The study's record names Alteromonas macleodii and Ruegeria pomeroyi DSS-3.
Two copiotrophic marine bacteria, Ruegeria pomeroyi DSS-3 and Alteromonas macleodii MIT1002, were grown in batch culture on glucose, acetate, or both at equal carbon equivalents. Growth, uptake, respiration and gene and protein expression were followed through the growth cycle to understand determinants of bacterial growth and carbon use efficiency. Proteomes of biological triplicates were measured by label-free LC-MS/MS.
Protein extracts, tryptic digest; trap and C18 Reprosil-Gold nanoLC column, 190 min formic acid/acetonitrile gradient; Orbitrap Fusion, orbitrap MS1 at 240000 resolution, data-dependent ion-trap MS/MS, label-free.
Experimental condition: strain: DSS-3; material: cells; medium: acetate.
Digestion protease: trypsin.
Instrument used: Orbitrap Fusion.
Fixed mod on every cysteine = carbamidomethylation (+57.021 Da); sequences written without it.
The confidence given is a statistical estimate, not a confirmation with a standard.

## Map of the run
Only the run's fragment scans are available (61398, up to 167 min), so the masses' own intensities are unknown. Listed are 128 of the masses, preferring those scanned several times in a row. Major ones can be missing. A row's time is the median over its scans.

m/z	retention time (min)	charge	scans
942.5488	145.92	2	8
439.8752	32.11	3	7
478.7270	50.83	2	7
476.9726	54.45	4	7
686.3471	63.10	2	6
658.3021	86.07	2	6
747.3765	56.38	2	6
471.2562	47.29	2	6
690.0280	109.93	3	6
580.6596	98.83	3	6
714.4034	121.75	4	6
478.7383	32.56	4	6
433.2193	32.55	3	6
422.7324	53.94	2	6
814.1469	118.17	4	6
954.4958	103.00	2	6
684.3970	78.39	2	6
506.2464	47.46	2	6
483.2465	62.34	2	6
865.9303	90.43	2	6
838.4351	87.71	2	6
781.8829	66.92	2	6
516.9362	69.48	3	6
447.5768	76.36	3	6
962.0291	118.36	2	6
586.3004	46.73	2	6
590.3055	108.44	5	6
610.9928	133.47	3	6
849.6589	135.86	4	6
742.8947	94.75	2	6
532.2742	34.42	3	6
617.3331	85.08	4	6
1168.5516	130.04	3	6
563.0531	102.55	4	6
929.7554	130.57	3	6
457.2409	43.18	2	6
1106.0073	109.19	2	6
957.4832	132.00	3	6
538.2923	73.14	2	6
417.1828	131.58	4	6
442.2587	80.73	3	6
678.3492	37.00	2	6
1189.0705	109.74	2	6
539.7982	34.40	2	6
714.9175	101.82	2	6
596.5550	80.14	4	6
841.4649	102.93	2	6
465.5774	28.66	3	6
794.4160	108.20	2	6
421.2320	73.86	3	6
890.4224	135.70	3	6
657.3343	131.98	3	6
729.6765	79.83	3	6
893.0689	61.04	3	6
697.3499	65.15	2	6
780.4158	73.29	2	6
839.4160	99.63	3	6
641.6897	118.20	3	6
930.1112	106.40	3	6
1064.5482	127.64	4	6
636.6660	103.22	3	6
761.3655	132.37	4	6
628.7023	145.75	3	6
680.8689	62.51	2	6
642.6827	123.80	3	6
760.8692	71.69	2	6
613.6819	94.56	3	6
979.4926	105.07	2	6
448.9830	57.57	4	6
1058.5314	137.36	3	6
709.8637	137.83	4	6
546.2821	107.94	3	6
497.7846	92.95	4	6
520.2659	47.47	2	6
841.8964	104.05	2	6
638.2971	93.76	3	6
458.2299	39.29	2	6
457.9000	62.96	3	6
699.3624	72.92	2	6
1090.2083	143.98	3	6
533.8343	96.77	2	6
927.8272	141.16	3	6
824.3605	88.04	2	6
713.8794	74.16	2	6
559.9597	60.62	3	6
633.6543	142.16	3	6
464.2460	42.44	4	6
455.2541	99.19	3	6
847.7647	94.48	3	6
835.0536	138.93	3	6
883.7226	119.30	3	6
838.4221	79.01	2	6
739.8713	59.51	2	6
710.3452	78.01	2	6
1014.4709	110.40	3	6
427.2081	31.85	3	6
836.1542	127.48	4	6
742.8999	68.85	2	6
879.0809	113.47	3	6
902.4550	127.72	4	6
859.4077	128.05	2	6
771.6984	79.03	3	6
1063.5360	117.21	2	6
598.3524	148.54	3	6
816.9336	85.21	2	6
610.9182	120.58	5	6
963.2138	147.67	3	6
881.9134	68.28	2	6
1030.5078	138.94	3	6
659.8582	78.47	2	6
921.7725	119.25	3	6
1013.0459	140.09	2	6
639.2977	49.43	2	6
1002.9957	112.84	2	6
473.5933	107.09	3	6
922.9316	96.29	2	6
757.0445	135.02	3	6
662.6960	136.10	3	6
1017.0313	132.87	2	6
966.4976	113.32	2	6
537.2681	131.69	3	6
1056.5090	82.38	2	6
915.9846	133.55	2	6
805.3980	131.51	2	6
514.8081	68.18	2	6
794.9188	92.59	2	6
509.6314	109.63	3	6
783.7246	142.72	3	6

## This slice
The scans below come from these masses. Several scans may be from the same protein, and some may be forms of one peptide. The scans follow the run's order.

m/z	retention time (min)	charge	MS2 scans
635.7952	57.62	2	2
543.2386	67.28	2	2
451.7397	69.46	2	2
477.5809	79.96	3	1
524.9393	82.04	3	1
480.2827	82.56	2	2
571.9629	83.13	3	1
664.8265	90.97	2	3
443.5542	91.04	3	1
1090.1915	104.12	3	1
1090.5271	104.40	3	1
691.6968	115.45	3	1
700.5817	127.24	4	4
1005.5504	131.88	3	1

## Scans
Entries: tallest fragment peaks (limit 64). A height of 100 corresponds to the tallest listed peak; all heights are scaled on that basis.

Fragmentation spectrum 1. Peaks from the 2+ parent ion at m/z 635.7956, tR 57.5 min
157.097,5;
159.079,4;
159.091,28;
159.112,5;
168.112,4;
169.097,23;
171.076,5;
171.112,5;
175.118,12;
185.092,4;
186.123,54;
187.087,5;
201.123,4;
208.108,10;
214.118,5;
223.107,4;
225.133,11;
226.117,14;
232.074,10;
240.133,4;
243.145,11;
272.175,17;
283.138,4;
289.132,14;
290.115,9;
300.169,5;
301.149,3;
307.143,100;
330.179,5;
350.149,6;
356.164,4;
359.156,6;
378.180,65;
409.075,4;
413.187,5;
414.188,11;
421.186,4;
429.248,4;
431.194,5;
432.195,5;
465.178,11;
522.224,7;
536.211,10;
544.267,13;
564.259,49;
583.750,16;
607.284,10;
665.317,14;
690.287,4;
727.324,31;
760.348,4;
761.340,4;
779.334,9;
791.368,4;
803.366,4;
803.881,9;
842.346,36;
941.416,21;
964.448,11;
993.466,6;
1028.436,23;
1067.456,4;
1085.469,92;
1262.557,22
Proposed peptides:
- GKGSVDYWACK - secure
From: Large ribosomal subunit protein uL16 (rplP, Q5LW55)
Explained peaks:
159.091 imm. W
168.112 b2-H2O
169.097 b2-NH3
186.123 b2
225.133 b3-H2O
226.117 b3-NH3
232.074 internal-AC
243.145 b3
289.132 y2-H2O
290.115 y2-NH3
307.143 y2
330.179 b4
350.149 internal-YW
359.156 internal-GSVD
378.180 y3
421.186 internal-YWA
429.248 b5
465.178 internal-DYW
536.211 internal-DYWA
544.267 b6
564.259 y4
607.284 y10++
727.324 y5
842.346 y6
941.416 y7
964.448 b9
1028.436 y8
1067.456 y9-H2O
1085.469 y9

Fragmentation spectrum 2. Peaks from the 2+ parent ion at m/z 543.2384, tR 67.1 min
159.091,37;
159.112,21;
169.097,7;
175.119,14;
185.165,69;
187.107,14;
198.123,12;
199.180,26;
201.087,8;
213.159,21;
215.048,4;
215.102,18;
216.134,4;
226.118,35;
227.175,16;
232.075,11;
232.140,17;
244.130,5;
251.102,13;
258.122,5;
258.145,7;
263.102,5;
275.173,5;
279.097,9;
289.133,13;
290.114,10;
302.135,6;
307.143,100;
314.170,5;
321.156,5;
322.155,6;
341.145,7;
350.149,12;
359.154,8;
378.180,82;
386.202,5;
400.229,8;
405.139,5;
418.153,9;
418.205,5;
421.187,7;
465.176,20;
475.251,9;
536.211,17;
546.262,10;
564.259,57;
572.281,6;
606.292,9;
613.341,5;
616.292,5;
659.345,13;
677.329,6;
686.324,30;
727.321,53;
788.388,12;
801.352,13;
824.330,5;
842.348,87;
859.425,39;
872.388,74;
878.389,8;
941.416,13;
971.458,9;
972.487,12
Relative to scan 1, the neutral mass is about 185.11 Da lighter. The peaks in common include scan 1's y2, y3, y4, y5, y6 and y7. Shifted by that mass: that scan's b5 to 244.130 (b3 here), b6 to 359.154 (b4 here).
Proposed peptides:
- GSVDYWACK - secure
From: Large ribosomal subunit protein uL16 (rplP, Q5LW55)
Explained peaks:
159.091 imm. W
159.112 internal-SV-CO
169.097 internal-SV-H2O
187.107 internal-SV
215.102 internal-VD
216.134 a3
226.118 b3-H2O
232.075 internal-AC
244.130 b3
251.102 internal-DY-CO
258.122 internal-WA
279.097 internal-DY
289.133 y2-H2O
290.114 y2-NH3
302.135 internal-SVD
307.143 y2
322.155 internal-YW-CO
341.145 b4-H2O
350.149 internal-YW
359.154 b4
378.180 y3
418.153 internal-WAC
421.187 internal-YWA
465.176 internal-DYW
536.211 internal-DYWA
564.259 y4
727.321 y5
824.330 y6-H2O
842.348 y6
941.416 y7
Another precursor seems to contribute: LVADNSFYR (2+, m/z 542.77): y1 175.119, b2 213.159, y4 572.281, y5 686.324, y6 801.352, y7 872.388, y8 971.458

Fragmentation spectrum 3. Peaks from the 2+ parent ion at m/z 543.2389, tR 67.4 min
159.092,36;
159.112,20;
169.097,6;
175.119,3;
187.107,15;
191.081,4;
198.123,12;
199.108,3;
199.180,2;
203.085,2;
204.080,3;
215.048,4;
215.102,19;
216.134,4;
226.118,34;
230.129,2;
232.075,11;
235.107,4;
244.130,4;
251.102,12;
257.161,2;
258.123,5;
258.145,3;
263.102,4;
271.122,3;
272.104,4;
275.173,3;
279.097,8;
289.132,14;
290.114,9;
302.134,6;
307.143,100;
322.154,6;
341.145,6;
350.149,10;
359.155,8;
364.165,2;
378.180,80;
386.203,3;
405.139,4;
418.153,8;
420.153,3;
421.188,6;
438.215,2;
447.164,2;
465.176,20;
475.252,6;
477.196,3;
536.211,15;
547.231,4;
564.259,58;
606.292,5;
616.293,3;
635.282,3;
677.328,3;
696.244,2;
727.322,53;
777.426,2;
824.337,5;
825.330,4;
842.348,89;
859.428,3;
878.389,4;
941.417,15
The same precursor as scan 2 and at about the same time. Recurring here: that scan's b3, b4, y2, y3, y4, y5, y6 and y7.
Proposed peptides:
- GSVDYWACK - secure
From: Large ribosomal subunit protein uL16 (rplP, Q5LW55)
Explained peaks:
159.092 imm. W
159.112 internal-SV-CO
169.097 internal-SV-H2O
187.107 internal-SV
204.080 internal-AC-CO
215.102 internal-VD
216.134 a3
226.118 b3-H2O
230.129 internal-WA-CO
232.075 internal-AC
244.130 b3
251.102 internal-DY-CO
258.123 internal-WA
279.097 internal-DY
289.132 y2-H2O
290.114 y2-NH3
302.134 internal-SVD
307.143 y2
322.154 internal-YW-CO
341.145 b4-H2O
350.149 internal-YW
359.155 b4
364.165 y5++
378.180 y3
418.153 internal-WAC
421.188 internal-YWA
465.176 internal-DYW
536.211 internal-DYWA
547.231 y4-NH3
564.259 y4
727.322 y5
824.337 y6-H2O
825.330 y6-NH3
842.348 y6
941.417 y7

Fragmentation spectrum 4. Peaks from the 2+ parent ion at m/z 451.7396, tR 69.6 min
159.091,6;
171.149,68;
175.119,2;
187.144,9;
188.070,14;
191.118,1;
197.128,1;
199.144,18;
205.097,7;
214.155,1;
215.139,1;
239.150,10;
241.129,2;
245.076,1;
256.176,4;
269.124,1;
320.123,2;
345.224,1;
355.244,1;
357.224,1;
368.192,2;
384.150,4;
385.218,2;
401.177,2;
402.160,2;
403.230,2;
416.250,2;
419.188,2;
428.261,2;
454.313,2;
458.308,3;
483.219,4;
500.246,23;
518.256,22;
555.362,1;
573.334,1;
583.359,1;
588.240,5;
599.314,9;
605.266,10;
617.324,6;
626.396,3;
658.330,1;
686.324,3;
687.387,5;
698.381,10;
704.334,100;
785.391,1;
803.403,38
Proposed peptides:
- VVVREDW - secure
From: Large ribosomal subunit protein uL16 (rplP, Q5LW55)
Explained peaks:
159.091 imm. W
171.149 a2
199.144 b2
205.097 y1
245.076 internal-ED
256.176 internal-VR
320.123 y2
355.244 internal-VVR
385.218 internal-VRE
401.177 internal-RED
454.313 b4
500.246 internal-VRED
555.362 a5
583.359 b5
588.240 y4-NH3
605.266 y4
686.324 y5-H2O
698.381 b6
704.334 y5
785.391 y6-H2O
803.403 y6

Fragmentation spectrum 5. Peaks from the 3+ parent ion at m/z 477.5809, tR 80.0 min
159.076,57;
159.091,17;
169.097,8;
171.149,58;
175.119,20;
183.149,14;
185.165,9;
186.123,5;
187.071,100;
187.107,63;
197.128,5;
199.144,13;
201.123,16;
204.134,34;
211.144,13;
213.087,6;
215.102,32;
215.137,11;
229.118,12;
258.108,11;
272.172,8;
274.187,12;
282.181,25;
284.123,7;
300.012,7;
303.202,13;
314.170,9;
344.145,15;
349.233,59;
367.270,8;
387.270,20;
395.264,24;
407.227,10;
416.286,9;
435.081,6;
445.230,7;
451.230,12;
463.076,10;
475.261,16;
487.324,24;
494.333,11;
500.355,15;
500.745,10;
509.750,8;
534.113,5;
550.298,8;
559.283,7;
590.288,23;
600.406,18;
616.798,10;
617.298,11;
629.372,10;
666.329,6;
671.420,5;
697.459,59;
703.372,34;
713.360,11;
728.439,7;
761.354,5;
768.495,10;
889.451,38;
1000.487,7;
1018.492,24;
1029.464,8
Proposed peptides:
- VVDVEWIDRDGK - secure
From: Peptide deformylase (def-3, Q5LNI5)
Explained peaks:
159.091 imm. W
171.149 a2
186.123 y2-H2O
187.107 y2-NH3
199.144 b2
204.134 y2
314.170 b3
344.145 internal-DVE
445.230 y7++
475.261 y4
500.745 y8-H2O++
509.750 y8++
559.283 y9++
590.288 y5
616.798 y10++
617.298 y10++ iso1
666.329 y11++
703.372 y6
889.451 y7
1000.487 y8-H2O
1018.492 y8
Another precursor seems to contribute: DAAPLALVGK (2+, m/z 477.78): b2 187.071, b3 258.108, y3 303.202, y4 416.286, y5 487.324, y6 600.406, y7 697.459, y8 768.495

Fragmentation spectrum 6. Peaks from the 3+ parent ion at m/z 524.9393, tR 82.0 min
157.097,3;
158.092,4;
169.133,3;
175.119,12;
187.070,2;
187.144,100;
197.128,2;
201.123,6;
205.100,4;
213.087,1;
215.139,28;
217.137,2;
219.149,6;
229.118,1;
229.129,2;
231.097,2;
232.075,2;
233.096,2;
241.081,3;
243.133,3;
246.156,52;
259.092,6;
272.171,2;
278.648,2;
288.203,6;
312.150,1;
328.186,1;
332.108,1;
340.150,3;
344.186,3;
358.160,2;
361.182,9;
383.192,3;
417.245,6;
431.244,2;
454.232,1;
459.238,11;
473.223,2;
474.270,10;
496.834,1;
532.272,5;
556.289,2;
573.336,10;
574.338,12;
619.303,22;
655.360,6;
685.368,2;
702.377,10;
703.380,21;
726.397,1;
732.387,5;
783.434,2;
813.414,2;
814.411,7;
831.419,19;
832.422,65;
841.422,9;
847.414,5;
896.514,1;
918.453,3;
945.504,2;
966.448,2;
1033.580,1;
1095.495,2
Proposed peptides:
- KVCAPVADISDELR - secure
From: Peptide deformylase (def-3, Q5LNI5)
Explained peaks:
158.092 y1-NH3
175.119 y1
278.648 b5++
288.203 y2
328.186 b6++
417.245 y3
431.244 a4
459.238 b4
532.272 y4
556.289 b5
619.303 y5
655.360 b6
726.397 b7
732.387 y6
841.422 b8
847.414 y7
918.453 y8

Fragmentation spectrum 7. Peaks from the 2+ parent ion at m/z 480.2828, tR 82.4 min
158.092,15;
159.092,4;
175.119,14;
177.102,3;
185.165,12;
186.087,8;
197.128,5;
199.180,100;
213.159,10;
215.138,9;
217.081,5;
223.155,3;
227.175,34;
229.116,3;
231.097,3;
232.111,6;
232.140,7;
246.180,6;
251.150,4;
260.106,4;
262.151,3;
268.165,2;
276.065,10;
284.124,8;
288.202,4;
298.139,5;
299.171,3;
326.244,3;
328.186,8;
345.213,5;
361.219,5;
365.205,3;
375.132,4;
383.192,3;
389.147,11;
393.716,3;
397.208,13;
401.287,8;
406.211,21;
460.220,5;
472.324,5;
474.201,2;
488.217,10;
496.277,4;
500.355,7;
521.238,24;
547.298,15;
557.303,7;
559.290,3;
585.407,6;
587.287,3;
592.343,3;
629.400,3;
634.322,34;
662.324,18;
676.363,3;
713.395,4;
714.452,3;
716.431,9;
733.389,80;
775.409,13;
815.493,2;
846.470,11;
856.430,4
Proposed peptides:
- LIVLDCVK - secure
From: Peptide deformylase (def-3, Q5LNI5)
Explained peaks:
185.165 internal-IV-CO
199.180 a2
213.159 internal-IV
227.175 b2
229.116 internal-LD
232.111 internal-CV-CO
246.180 y2
260.106 internal-CV
276.065 internal-DC
326.244 b3
328.186 internal-VLD
375.132 internal-DCV
389.147 internal-LDC
406.211 y3
488.217 internal-VLDC
521.238 y4
634.322 y5
733.389 y6
846.470 y7

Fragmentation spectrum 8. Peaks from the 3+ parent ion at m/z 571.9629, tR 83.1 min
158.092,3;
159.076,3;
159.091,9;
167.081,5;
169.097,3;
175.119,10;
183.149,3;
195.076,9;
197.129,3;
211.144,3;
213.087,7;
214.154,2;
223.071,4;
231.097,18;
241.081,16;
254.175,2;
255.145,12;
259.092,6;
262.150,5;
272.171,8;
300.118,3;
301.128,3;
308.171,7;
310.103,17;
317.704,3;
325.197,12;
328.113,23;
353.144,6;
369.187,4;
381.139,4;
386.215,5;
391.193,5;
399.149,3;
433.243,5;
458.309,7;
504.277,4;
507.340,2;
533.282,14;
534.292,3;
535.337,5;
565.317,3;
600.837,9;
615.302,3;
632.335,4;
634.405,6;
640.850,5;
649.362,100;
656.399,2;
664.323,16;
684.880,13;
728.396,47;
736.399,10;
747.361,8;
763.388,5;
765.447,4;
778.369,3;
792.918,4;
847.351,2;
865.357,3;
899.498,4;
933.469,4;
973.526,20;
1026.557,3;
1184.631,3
Proposed peptides:
- EESAPARPLVMFNPR - secure
From: Peptide deformylase (def-3, Q5LNI5)
Explained peaks:
158.092 y1-NH3
159.076 internal-SA
169.097 internal-AP
175.119 y1
231.097 a2
241.081 b2-H2O
255.145 y2-NH3
259.092 b2
272.171 y2
325.197 internal-PAR
328.113 b3-H2O
369.187 y3-NH3
386.215 y3
399.149 b4-H2O
533.282 y4
535.337 internal-PARPL
565.317 y9++
600.837 y10++
634.405 internal-PARPLV
640.850 y11-NH3++
649.362 y11++
664.323 y5
684.880 y12++
728.396 y13++
763.388 y6
792.918 y14++
933.469 b9-H2O
973.526 y8
Another precursor seems to contribute: LPNHANMWDQIESR (3+, m/z 570.94): b2 211.144, y2 262.150, y3 391.193, y4 504.277, y5 632.335, y6 747.361, b7 778.369

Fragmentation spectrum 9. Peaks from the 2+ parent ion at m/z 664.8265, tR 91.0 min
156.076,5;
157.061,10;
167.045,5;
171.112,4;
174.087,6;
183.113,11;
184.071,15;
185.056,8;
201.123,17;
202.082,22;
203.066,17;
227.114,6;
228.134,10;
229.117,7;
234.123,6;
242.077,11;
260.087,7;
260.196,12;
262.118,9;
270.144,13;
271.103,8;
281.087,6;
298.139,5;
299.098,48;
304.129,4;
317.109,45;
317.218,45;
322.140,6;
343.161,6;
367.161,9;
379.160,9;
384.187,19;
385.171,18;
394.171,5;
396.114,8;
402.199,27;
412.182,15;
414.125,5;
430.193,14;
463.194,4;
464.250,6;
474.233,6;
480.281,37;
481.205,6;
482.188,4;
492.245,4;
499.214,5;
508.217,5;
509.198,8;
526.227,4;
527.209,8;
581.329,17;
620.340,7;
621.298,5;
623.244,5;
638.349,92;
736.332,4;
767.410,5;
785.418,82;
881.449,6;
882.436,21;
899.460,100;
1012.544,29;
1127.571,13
Proposed peptides:
- GGSDLNFGTYGLK - secure
From: Large ribosomal subunit protein uL16 (rplP, Q5LW55)
Explained peaks:
171.112 internal-GL
174.087 a3
184.071 b3-H2O
185.056 internal-SD-H2O
201.123 internal-DL-CO
202.082 b3
203.066 internal-SD
228.134 internal-LN
229.117 internal-DL
234.123 internal-NF-CO
242.077 internal-GSD-H2O
260.087 internal-GSD
260.196 y2
262.118 internal-NF
299.098 b4-H2O
304.129 internal-GTY-H2O
317.109 b4
317.218 y3
322.140 internal-GTY
343.161 internal-DLN
379.160 internal-GTYG
402.199 a5
412.182 b5-H2O
430.193 b5
480.281 y4
526.227 b6-H2O
527.209 b6-NH3
581.329 y5
620.340 y6-H2O
638.349 y6
767.410 y7-H2O
785.418 y7
881.449 y8-H2O
882.436 y8-NH3
899.460 y8
1012.544 y9
1127.571 y10

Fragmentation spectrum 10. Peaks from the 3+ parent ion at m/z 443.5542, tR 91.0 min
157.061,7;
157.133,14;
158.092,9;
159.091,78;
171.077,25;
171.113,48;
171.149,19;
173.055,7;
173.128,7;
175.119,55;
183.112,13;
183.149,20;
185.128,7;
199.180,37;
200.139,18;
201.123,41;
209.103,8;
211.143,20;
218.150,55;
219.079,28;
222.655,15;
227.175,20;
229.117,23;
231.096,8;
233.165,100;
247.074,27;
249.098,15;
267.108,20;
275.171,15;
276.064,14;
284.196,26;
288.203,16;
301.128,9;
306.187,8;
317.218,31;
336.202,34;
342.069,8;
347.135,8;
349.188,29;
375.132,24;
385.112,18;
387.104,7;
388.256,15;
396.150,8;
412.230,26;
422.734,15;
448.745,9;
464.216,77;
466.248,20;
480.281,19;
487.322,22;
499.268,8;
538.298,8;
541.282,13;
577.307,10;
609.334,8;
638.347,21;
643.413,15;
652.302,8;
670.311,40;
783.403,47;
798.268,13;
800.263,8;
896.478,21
Same neutral mass as scan 9, in a different charge state and at about the same time. Shared peaks include that scan's y3, y4 and y6.
Proposed peptides:
- GGSDLNFGTYGLK - probable
From: Large ribosomal subunit protein uL16 (rplP, Q5LW55)
Explained peaks:
317.218 y3
480.281 y4
638.347 y6
Another precursor seems to contribute: CDVIAEGVVAAVK (3+, m/z 444.24): b2 276.064, b3 375.132, y4 388.256, y5 487.322, y7 643.413

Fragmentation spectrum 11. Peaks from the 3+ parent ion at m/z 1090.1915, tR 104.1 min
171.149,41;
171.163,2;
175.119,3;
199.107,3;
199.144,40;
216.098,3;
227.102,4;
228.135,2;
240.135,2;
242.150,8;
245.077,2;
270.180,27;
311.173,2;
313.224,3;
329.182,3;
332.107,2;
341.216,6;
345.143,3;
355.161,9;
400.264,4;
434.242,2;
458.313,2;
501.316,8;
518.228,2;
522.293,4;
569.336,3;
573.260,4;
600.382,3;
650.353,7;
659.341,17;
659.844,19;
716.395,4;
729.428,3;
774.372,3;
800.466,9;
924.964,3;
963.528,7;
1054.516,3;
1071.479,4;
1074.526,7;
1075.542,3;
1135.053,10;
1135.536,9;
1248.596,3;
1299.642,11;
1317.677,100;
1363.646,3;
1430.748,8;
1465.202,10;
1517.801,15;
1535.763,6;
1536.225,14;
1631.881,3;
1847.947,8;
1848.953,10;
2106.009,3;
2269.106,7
Proposed peptides:
- VVAASDETNIYEEGCLSIPEQYAEVTRPK - secure
From: Peptide deformylase (def-3, Q5LNI5)
Explained peaks:
171.149 a2
199.107 internal-PE-CO
199.144 b2
216.098 internal-TN
227.102 internal-PE
228.135 internal-NI
242.150 internal-VAA
245.077 internal-DE
270.180 b3
311.173 internal-TNI-H2O
313.224 a4
329.182 internal-TNI
332.107 internal-SDE
341.216 b4
355.161 internal-PEQ
400.264 y3
501.316 y4
600.382 y5
659.341 y11++
659.844 y11++ iso1
729.428 y6
800.466 y7
963.528 y8
1135.053 y19++
1248.596 y21++
1317.677 y11
1363.646 y23++
1430.748 y12
1517.801 y13
1847.947 y16
1848.953 y16 iso1
2106.009 y18
2269.106 y19

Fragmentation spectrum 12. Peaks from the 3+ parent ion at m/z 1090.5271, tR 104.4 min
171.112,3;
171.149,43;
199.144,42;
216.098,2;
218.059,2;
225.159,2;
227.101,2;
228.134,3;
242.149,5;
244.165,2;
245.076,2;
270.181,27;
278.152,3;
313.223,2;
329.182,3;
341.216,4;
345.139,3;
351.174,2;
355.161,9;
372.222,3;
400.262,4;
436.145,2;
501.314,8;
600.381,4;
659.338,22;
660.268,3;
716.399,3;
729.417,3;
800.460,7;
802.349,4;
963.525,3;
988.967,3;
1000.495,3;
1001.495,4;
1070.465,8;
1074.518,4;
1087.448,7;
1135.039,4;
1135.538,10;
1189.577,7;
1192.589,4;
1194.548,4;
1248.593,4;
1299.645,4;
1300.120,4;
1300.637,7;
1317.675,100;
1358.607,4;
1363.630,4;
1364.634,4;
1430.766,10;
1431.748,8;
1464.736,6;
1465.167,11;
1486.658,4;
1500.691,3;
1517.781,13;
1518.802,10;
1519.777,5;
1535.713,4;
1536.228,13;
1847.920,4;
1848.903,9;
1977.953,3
Proposed peptides:
- VVAASDETNIYEEGCLSIPEQYAEVTRPK isolated at M+1 - secure
From: Peptide deformylase (def-3, Q5LNI5)
Explained peaks:
171.112 internal-VA
171.149 a2
199.144 b2
216.098 internal-TN
218.059 internal-GC
227.101 internal-PE
228.134 internal-NI
242.149 internal-VAA
244.165 y2
245.076 internal-DE
270.181 b3
313.223 a4
329.182 internal-TNI
341.216 b4
345.139 internal-ETN
355.161 internal-PEQ
400.262 y3
501.314 y4
600.381 y5
659.338 y11++
729.417 y6
800.460 y7
963.525 y8
1000.495 b10
1001.495 b10 iso1
1135.039 y19++
1135.538 y19++ iso1
1248.593 y21++
1299.645 y11-H2O
1300.637 y11-NH3
1317.675 y11
1363.630 y23++
1430.766 y12
1517.781 y13
1535.713 y27++
1536.228 y27++ iso1
1847.920 y16

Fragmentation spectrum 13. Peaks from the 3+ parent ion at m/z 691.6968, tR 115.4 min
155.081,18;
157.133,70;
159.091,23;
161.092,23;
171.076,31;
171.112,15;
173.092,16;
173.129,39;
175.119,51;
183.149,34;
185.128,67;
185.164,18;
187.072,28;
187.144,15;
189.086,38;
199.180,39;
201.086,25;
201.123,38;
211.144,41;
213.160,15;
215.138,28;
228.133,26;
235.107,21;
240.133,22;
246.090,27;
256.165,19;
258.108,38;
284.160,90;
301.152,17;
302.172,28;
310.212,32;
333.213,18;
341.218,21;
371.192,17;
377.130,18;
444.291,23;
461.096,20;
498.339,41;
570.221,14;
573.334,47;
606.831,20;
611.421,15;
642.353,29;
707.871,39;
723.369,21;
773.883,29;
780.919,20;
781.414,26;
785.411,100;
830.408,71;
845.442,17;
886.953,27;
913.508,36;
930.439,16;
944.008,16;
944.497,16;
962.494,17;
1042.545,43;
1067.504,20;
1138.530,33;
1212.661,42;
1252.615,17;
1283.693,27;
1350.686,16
Proposed peptides:
- LAAEGAPIVLAHYDFGMGIK - probable
From: S-adenosyl-L-methionine methyltransferase (SPO0549, Q5LVZ5)
Explained peaks:
157.133 a2
185.128 b2
256.165 b3
780.919 y14++
781.414 y14++ iso1
930.439 y8
1067.504 y9
1138.530 y10
1350.686 y12
Another precursor seems to contribute: STLINMMAGLEKPDEGVIR (3+, m/z 692.02): y1 175.119, b2 189.086, b3 302.172, y4 444.291, y5 573.334, y7 785.411, y8 913.508, y9 1042.545, y11 1212.661, y12 1283.693

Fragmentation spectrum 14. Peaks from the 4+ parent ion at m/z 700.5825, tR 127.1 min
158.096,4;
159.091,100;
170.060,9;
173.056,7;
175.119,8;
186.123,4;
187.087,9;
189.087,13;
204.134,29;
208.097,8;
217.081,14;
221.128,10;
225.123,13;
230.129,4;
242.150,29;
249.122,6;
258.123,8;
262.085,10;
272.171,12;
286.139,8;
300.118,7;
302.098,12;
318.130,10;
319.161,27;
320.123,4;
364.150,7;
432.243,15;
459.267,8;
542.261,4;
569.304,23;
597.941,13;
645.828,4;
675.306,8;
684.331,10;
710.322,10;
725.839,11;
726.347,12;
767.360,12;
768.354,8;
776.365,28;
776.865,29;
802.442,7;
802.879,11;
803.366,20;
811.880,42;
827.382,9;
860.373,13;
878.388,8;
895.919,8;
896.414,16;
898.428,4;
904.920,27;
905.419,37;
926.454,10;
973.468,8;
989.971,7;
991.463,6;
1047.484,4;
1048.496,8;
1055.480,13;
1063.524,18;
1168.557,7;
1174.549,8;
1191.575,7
Proposed peptides:
- LQSETFDGLWATCVQHEIDHLDGK - secure
From: Peptide deformylase (def-3, Q5LNI5)
Explained peaks:
159.091 imm. W
173.056 internal-DG
186.123 y2-H2O
189.087 internal-SE-CO
204.134 y2
217.081 internal-SE
221.128 internal-TF-CO
225.123 b2-NH3
230.129 internal-WA-CO
242.150 b2
249.122 internal-TF
258.123 internal-WA
262.085 internal-TC
286.139 internal-DGL
300.118 internal-SET-H2O
318.130 internal-SET
319.161 y3
320.123 internal-FDG
364.150 internal-TFD
432.243 y4
569.304 y5
645.828 y11++
684.331 y6
725.839 y12++
726.347 y12++ iso1
767.360 y13-H2O++
776.365 y13++
776.865 y13++ iso1
802.879 y14-H2O++
803.366 b7-H2O
811.880 y14++
860.373 b8-H2O
878.388 b8
895.919 y15-H2O++
896.414 y15-NH3++
904.920 y15++
905.419 y15++ iso1
926.454 y8
973.468 b9-H2O
989.971 y17++
991.463 b9
1047.484 y18++
1063.524 y9
1174.549 y10-NH3
1191.575 y10

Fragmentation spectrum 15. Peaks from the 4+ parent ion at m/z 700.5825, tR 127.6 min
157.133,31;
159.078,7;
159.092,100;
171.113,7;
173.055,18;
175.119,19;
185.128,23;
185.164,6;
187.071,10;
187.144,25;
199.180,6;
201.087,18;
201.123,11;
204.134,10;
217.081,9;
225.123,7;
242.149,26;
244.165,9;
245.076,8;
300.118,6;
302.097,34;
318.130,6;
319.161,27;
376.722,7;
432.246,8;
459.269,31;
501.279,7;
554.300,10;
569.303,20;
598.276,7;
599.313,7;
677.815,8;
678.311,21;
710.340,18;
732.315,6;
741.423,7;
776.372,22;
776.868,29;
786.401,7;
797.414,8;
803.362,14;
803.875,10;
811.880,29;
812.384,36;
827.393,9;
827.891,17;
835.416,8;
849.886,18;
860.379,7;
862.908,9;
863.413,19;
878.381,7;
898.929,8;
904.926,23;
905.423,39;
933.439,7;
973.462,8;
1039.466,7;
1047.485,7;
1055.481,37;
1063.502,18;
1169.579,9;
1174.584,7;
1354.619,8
The same precursor as scan 14. Recurring here: scan 14's y3, y4, y5, y9, y13++, y14++, y15++ and y18++.
Proposed peptides:
- LQSETFDGLWATCVQHEIDHLDGK - secure
From: Peptide deformylase (def-3, Q5LNI5)
Explained peaks:
159.092 imm. W
204.134 y2
225.123 b2-NH3
242.149 b2
300.118 internal-SET-H2O
318.130 internal-SET
319.161 y3
432.246 y4
569.303 y5
776.372 y13++
776.868 y13++ iso1
797.414 y7
803.362 b7-H2O
811.880 y14++
812.384 y14++ iso1
860.379 b8-H2O
878.381 b8
904.926 y15++
905.423 y15++ iso1
973.462 b9-H2O
1047.485 y18++
1063.502 y9

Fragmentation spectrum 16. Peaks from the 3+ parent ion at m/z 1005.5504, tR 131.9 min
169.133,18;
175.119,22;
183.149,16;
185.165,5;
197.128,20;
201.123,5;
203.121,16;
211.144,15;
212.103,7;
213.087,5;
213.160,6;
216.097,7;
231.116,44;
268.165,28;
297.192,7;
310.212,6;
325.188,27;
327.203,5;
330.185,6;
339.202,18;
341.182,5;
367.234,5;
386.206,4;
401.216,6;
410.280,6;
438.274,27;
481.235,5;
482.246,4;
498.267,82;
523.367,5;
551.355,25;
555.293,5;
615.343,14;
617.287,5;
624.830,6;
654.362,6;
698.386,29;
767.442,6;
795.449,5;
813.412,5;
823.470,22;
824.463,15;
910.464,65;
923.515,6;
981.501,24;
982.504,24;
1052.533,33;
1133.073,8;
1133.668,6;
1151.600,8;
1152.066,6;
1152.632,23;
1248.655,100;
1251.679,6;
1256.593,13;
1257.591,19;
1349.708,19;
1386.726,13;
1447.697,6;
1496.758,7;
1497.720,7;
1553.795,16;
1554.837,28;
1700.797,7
Proposed peptides:
- VMVPGGLIISGQPLVGFTPVAAPDSIPPER - secure
From: S-adenosyl-L-methionine methyltransferase (SPO0549, Q5LVZ5)
Explained peaks:
169.133 internal-VP-CO
175.119 y1
183.149 internal-PL-CO
185.165 internal-LV-CO
197.128 internal-VP
201.123 internal-IS
203.121 a2
211.144 internal-PL
212.103 internal-PGG
213.087 internal-PD
213.160 internal-LV
231.116 b2
268.165 internal-PVA
310.212 internal-PLV
325.188 internal-PGGL
330.185 b3
339.202 internal-QPL
341.182 y6-NH3++
367.234 internal-PLVG
386.206 internal-ISGQ
401.216 y3
438.274 internal-QPLV
481.235 y4-NH3
482.246 y9-H2O++
498.267 y4
551.355 internal-PGGLII
624.830 y12++
654.362 b7
698.386 y6
767.442 b8
813.412 y7
910.464 y8
981.501 y9
982.504 y9 iso1
1052.533 y10
1151.600 y11
1152.632 b12
1248.655 y12
1349.708 y13
1496.758 y14
1553.795 y15

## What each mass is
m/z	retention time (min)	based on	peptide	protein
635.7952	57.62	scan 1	GKGSVDYWACK	rplP
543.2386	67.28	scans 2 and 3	GSVDYWACK	rplP
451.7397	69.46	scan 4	VVVREDW	rplP
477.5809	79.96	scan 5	VVDVEWIDRDGK	def-3
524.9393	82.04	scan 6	KVCAPVADISDELR	def-3
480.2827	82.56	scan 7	LIVLDCVK	def-3
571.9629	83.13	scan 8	EESAPARPLVMFNPR	def-3
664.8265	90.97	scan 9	GGSDLNFGTYGLK	rplP
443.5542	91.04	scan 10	GGSDLNFGTYGLK	rplP
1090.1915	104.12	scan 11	VVAASDETNIYEEGCLSIPEQYAEVTRPK	def-3
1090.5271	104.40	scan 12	VVAASDETNIYEEGCLSIPEQYAEVTRPK isolated at M+1	def-3
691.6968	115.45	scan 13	LAAEGAPIVLAHYDFGMGIK	S-adenosyl-L-methionine methyltransferase (Q5LVZ5)
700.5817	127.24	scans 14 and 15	LQSETFDGLWATCVQHEIDHLDGK	def-3
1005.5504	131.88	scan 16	VMVPGGLIISGQPLVGFTPVAAPDSIPPER	S-adenosyl-L-methionine methyltransferase (Q5LVZ5)

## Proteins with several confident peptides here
- Scans 1, 2, 3, 4, 9 and 10: 4 peptides of Large ribosomal subunit protein uL16 (rplP, Q5LW55). These scans cover residues 23-35, 86-96 and 131-137 of its 137 residues.
- Scans 5, 6, 7, 8, 11, 12, 14 and 15: 6 peptides of Peptide deformylase (def-3, Q5LNI5). These scans cover residues 15-28 and 57-144 of its 172 residues.
- Scans 13 and 16: 2 peptides of S-adenosyl-L-methionine methyltransferase (SPO0549, Q5LVZ5). These scans cover residues 97-116 and 133-162 of its 168 residues.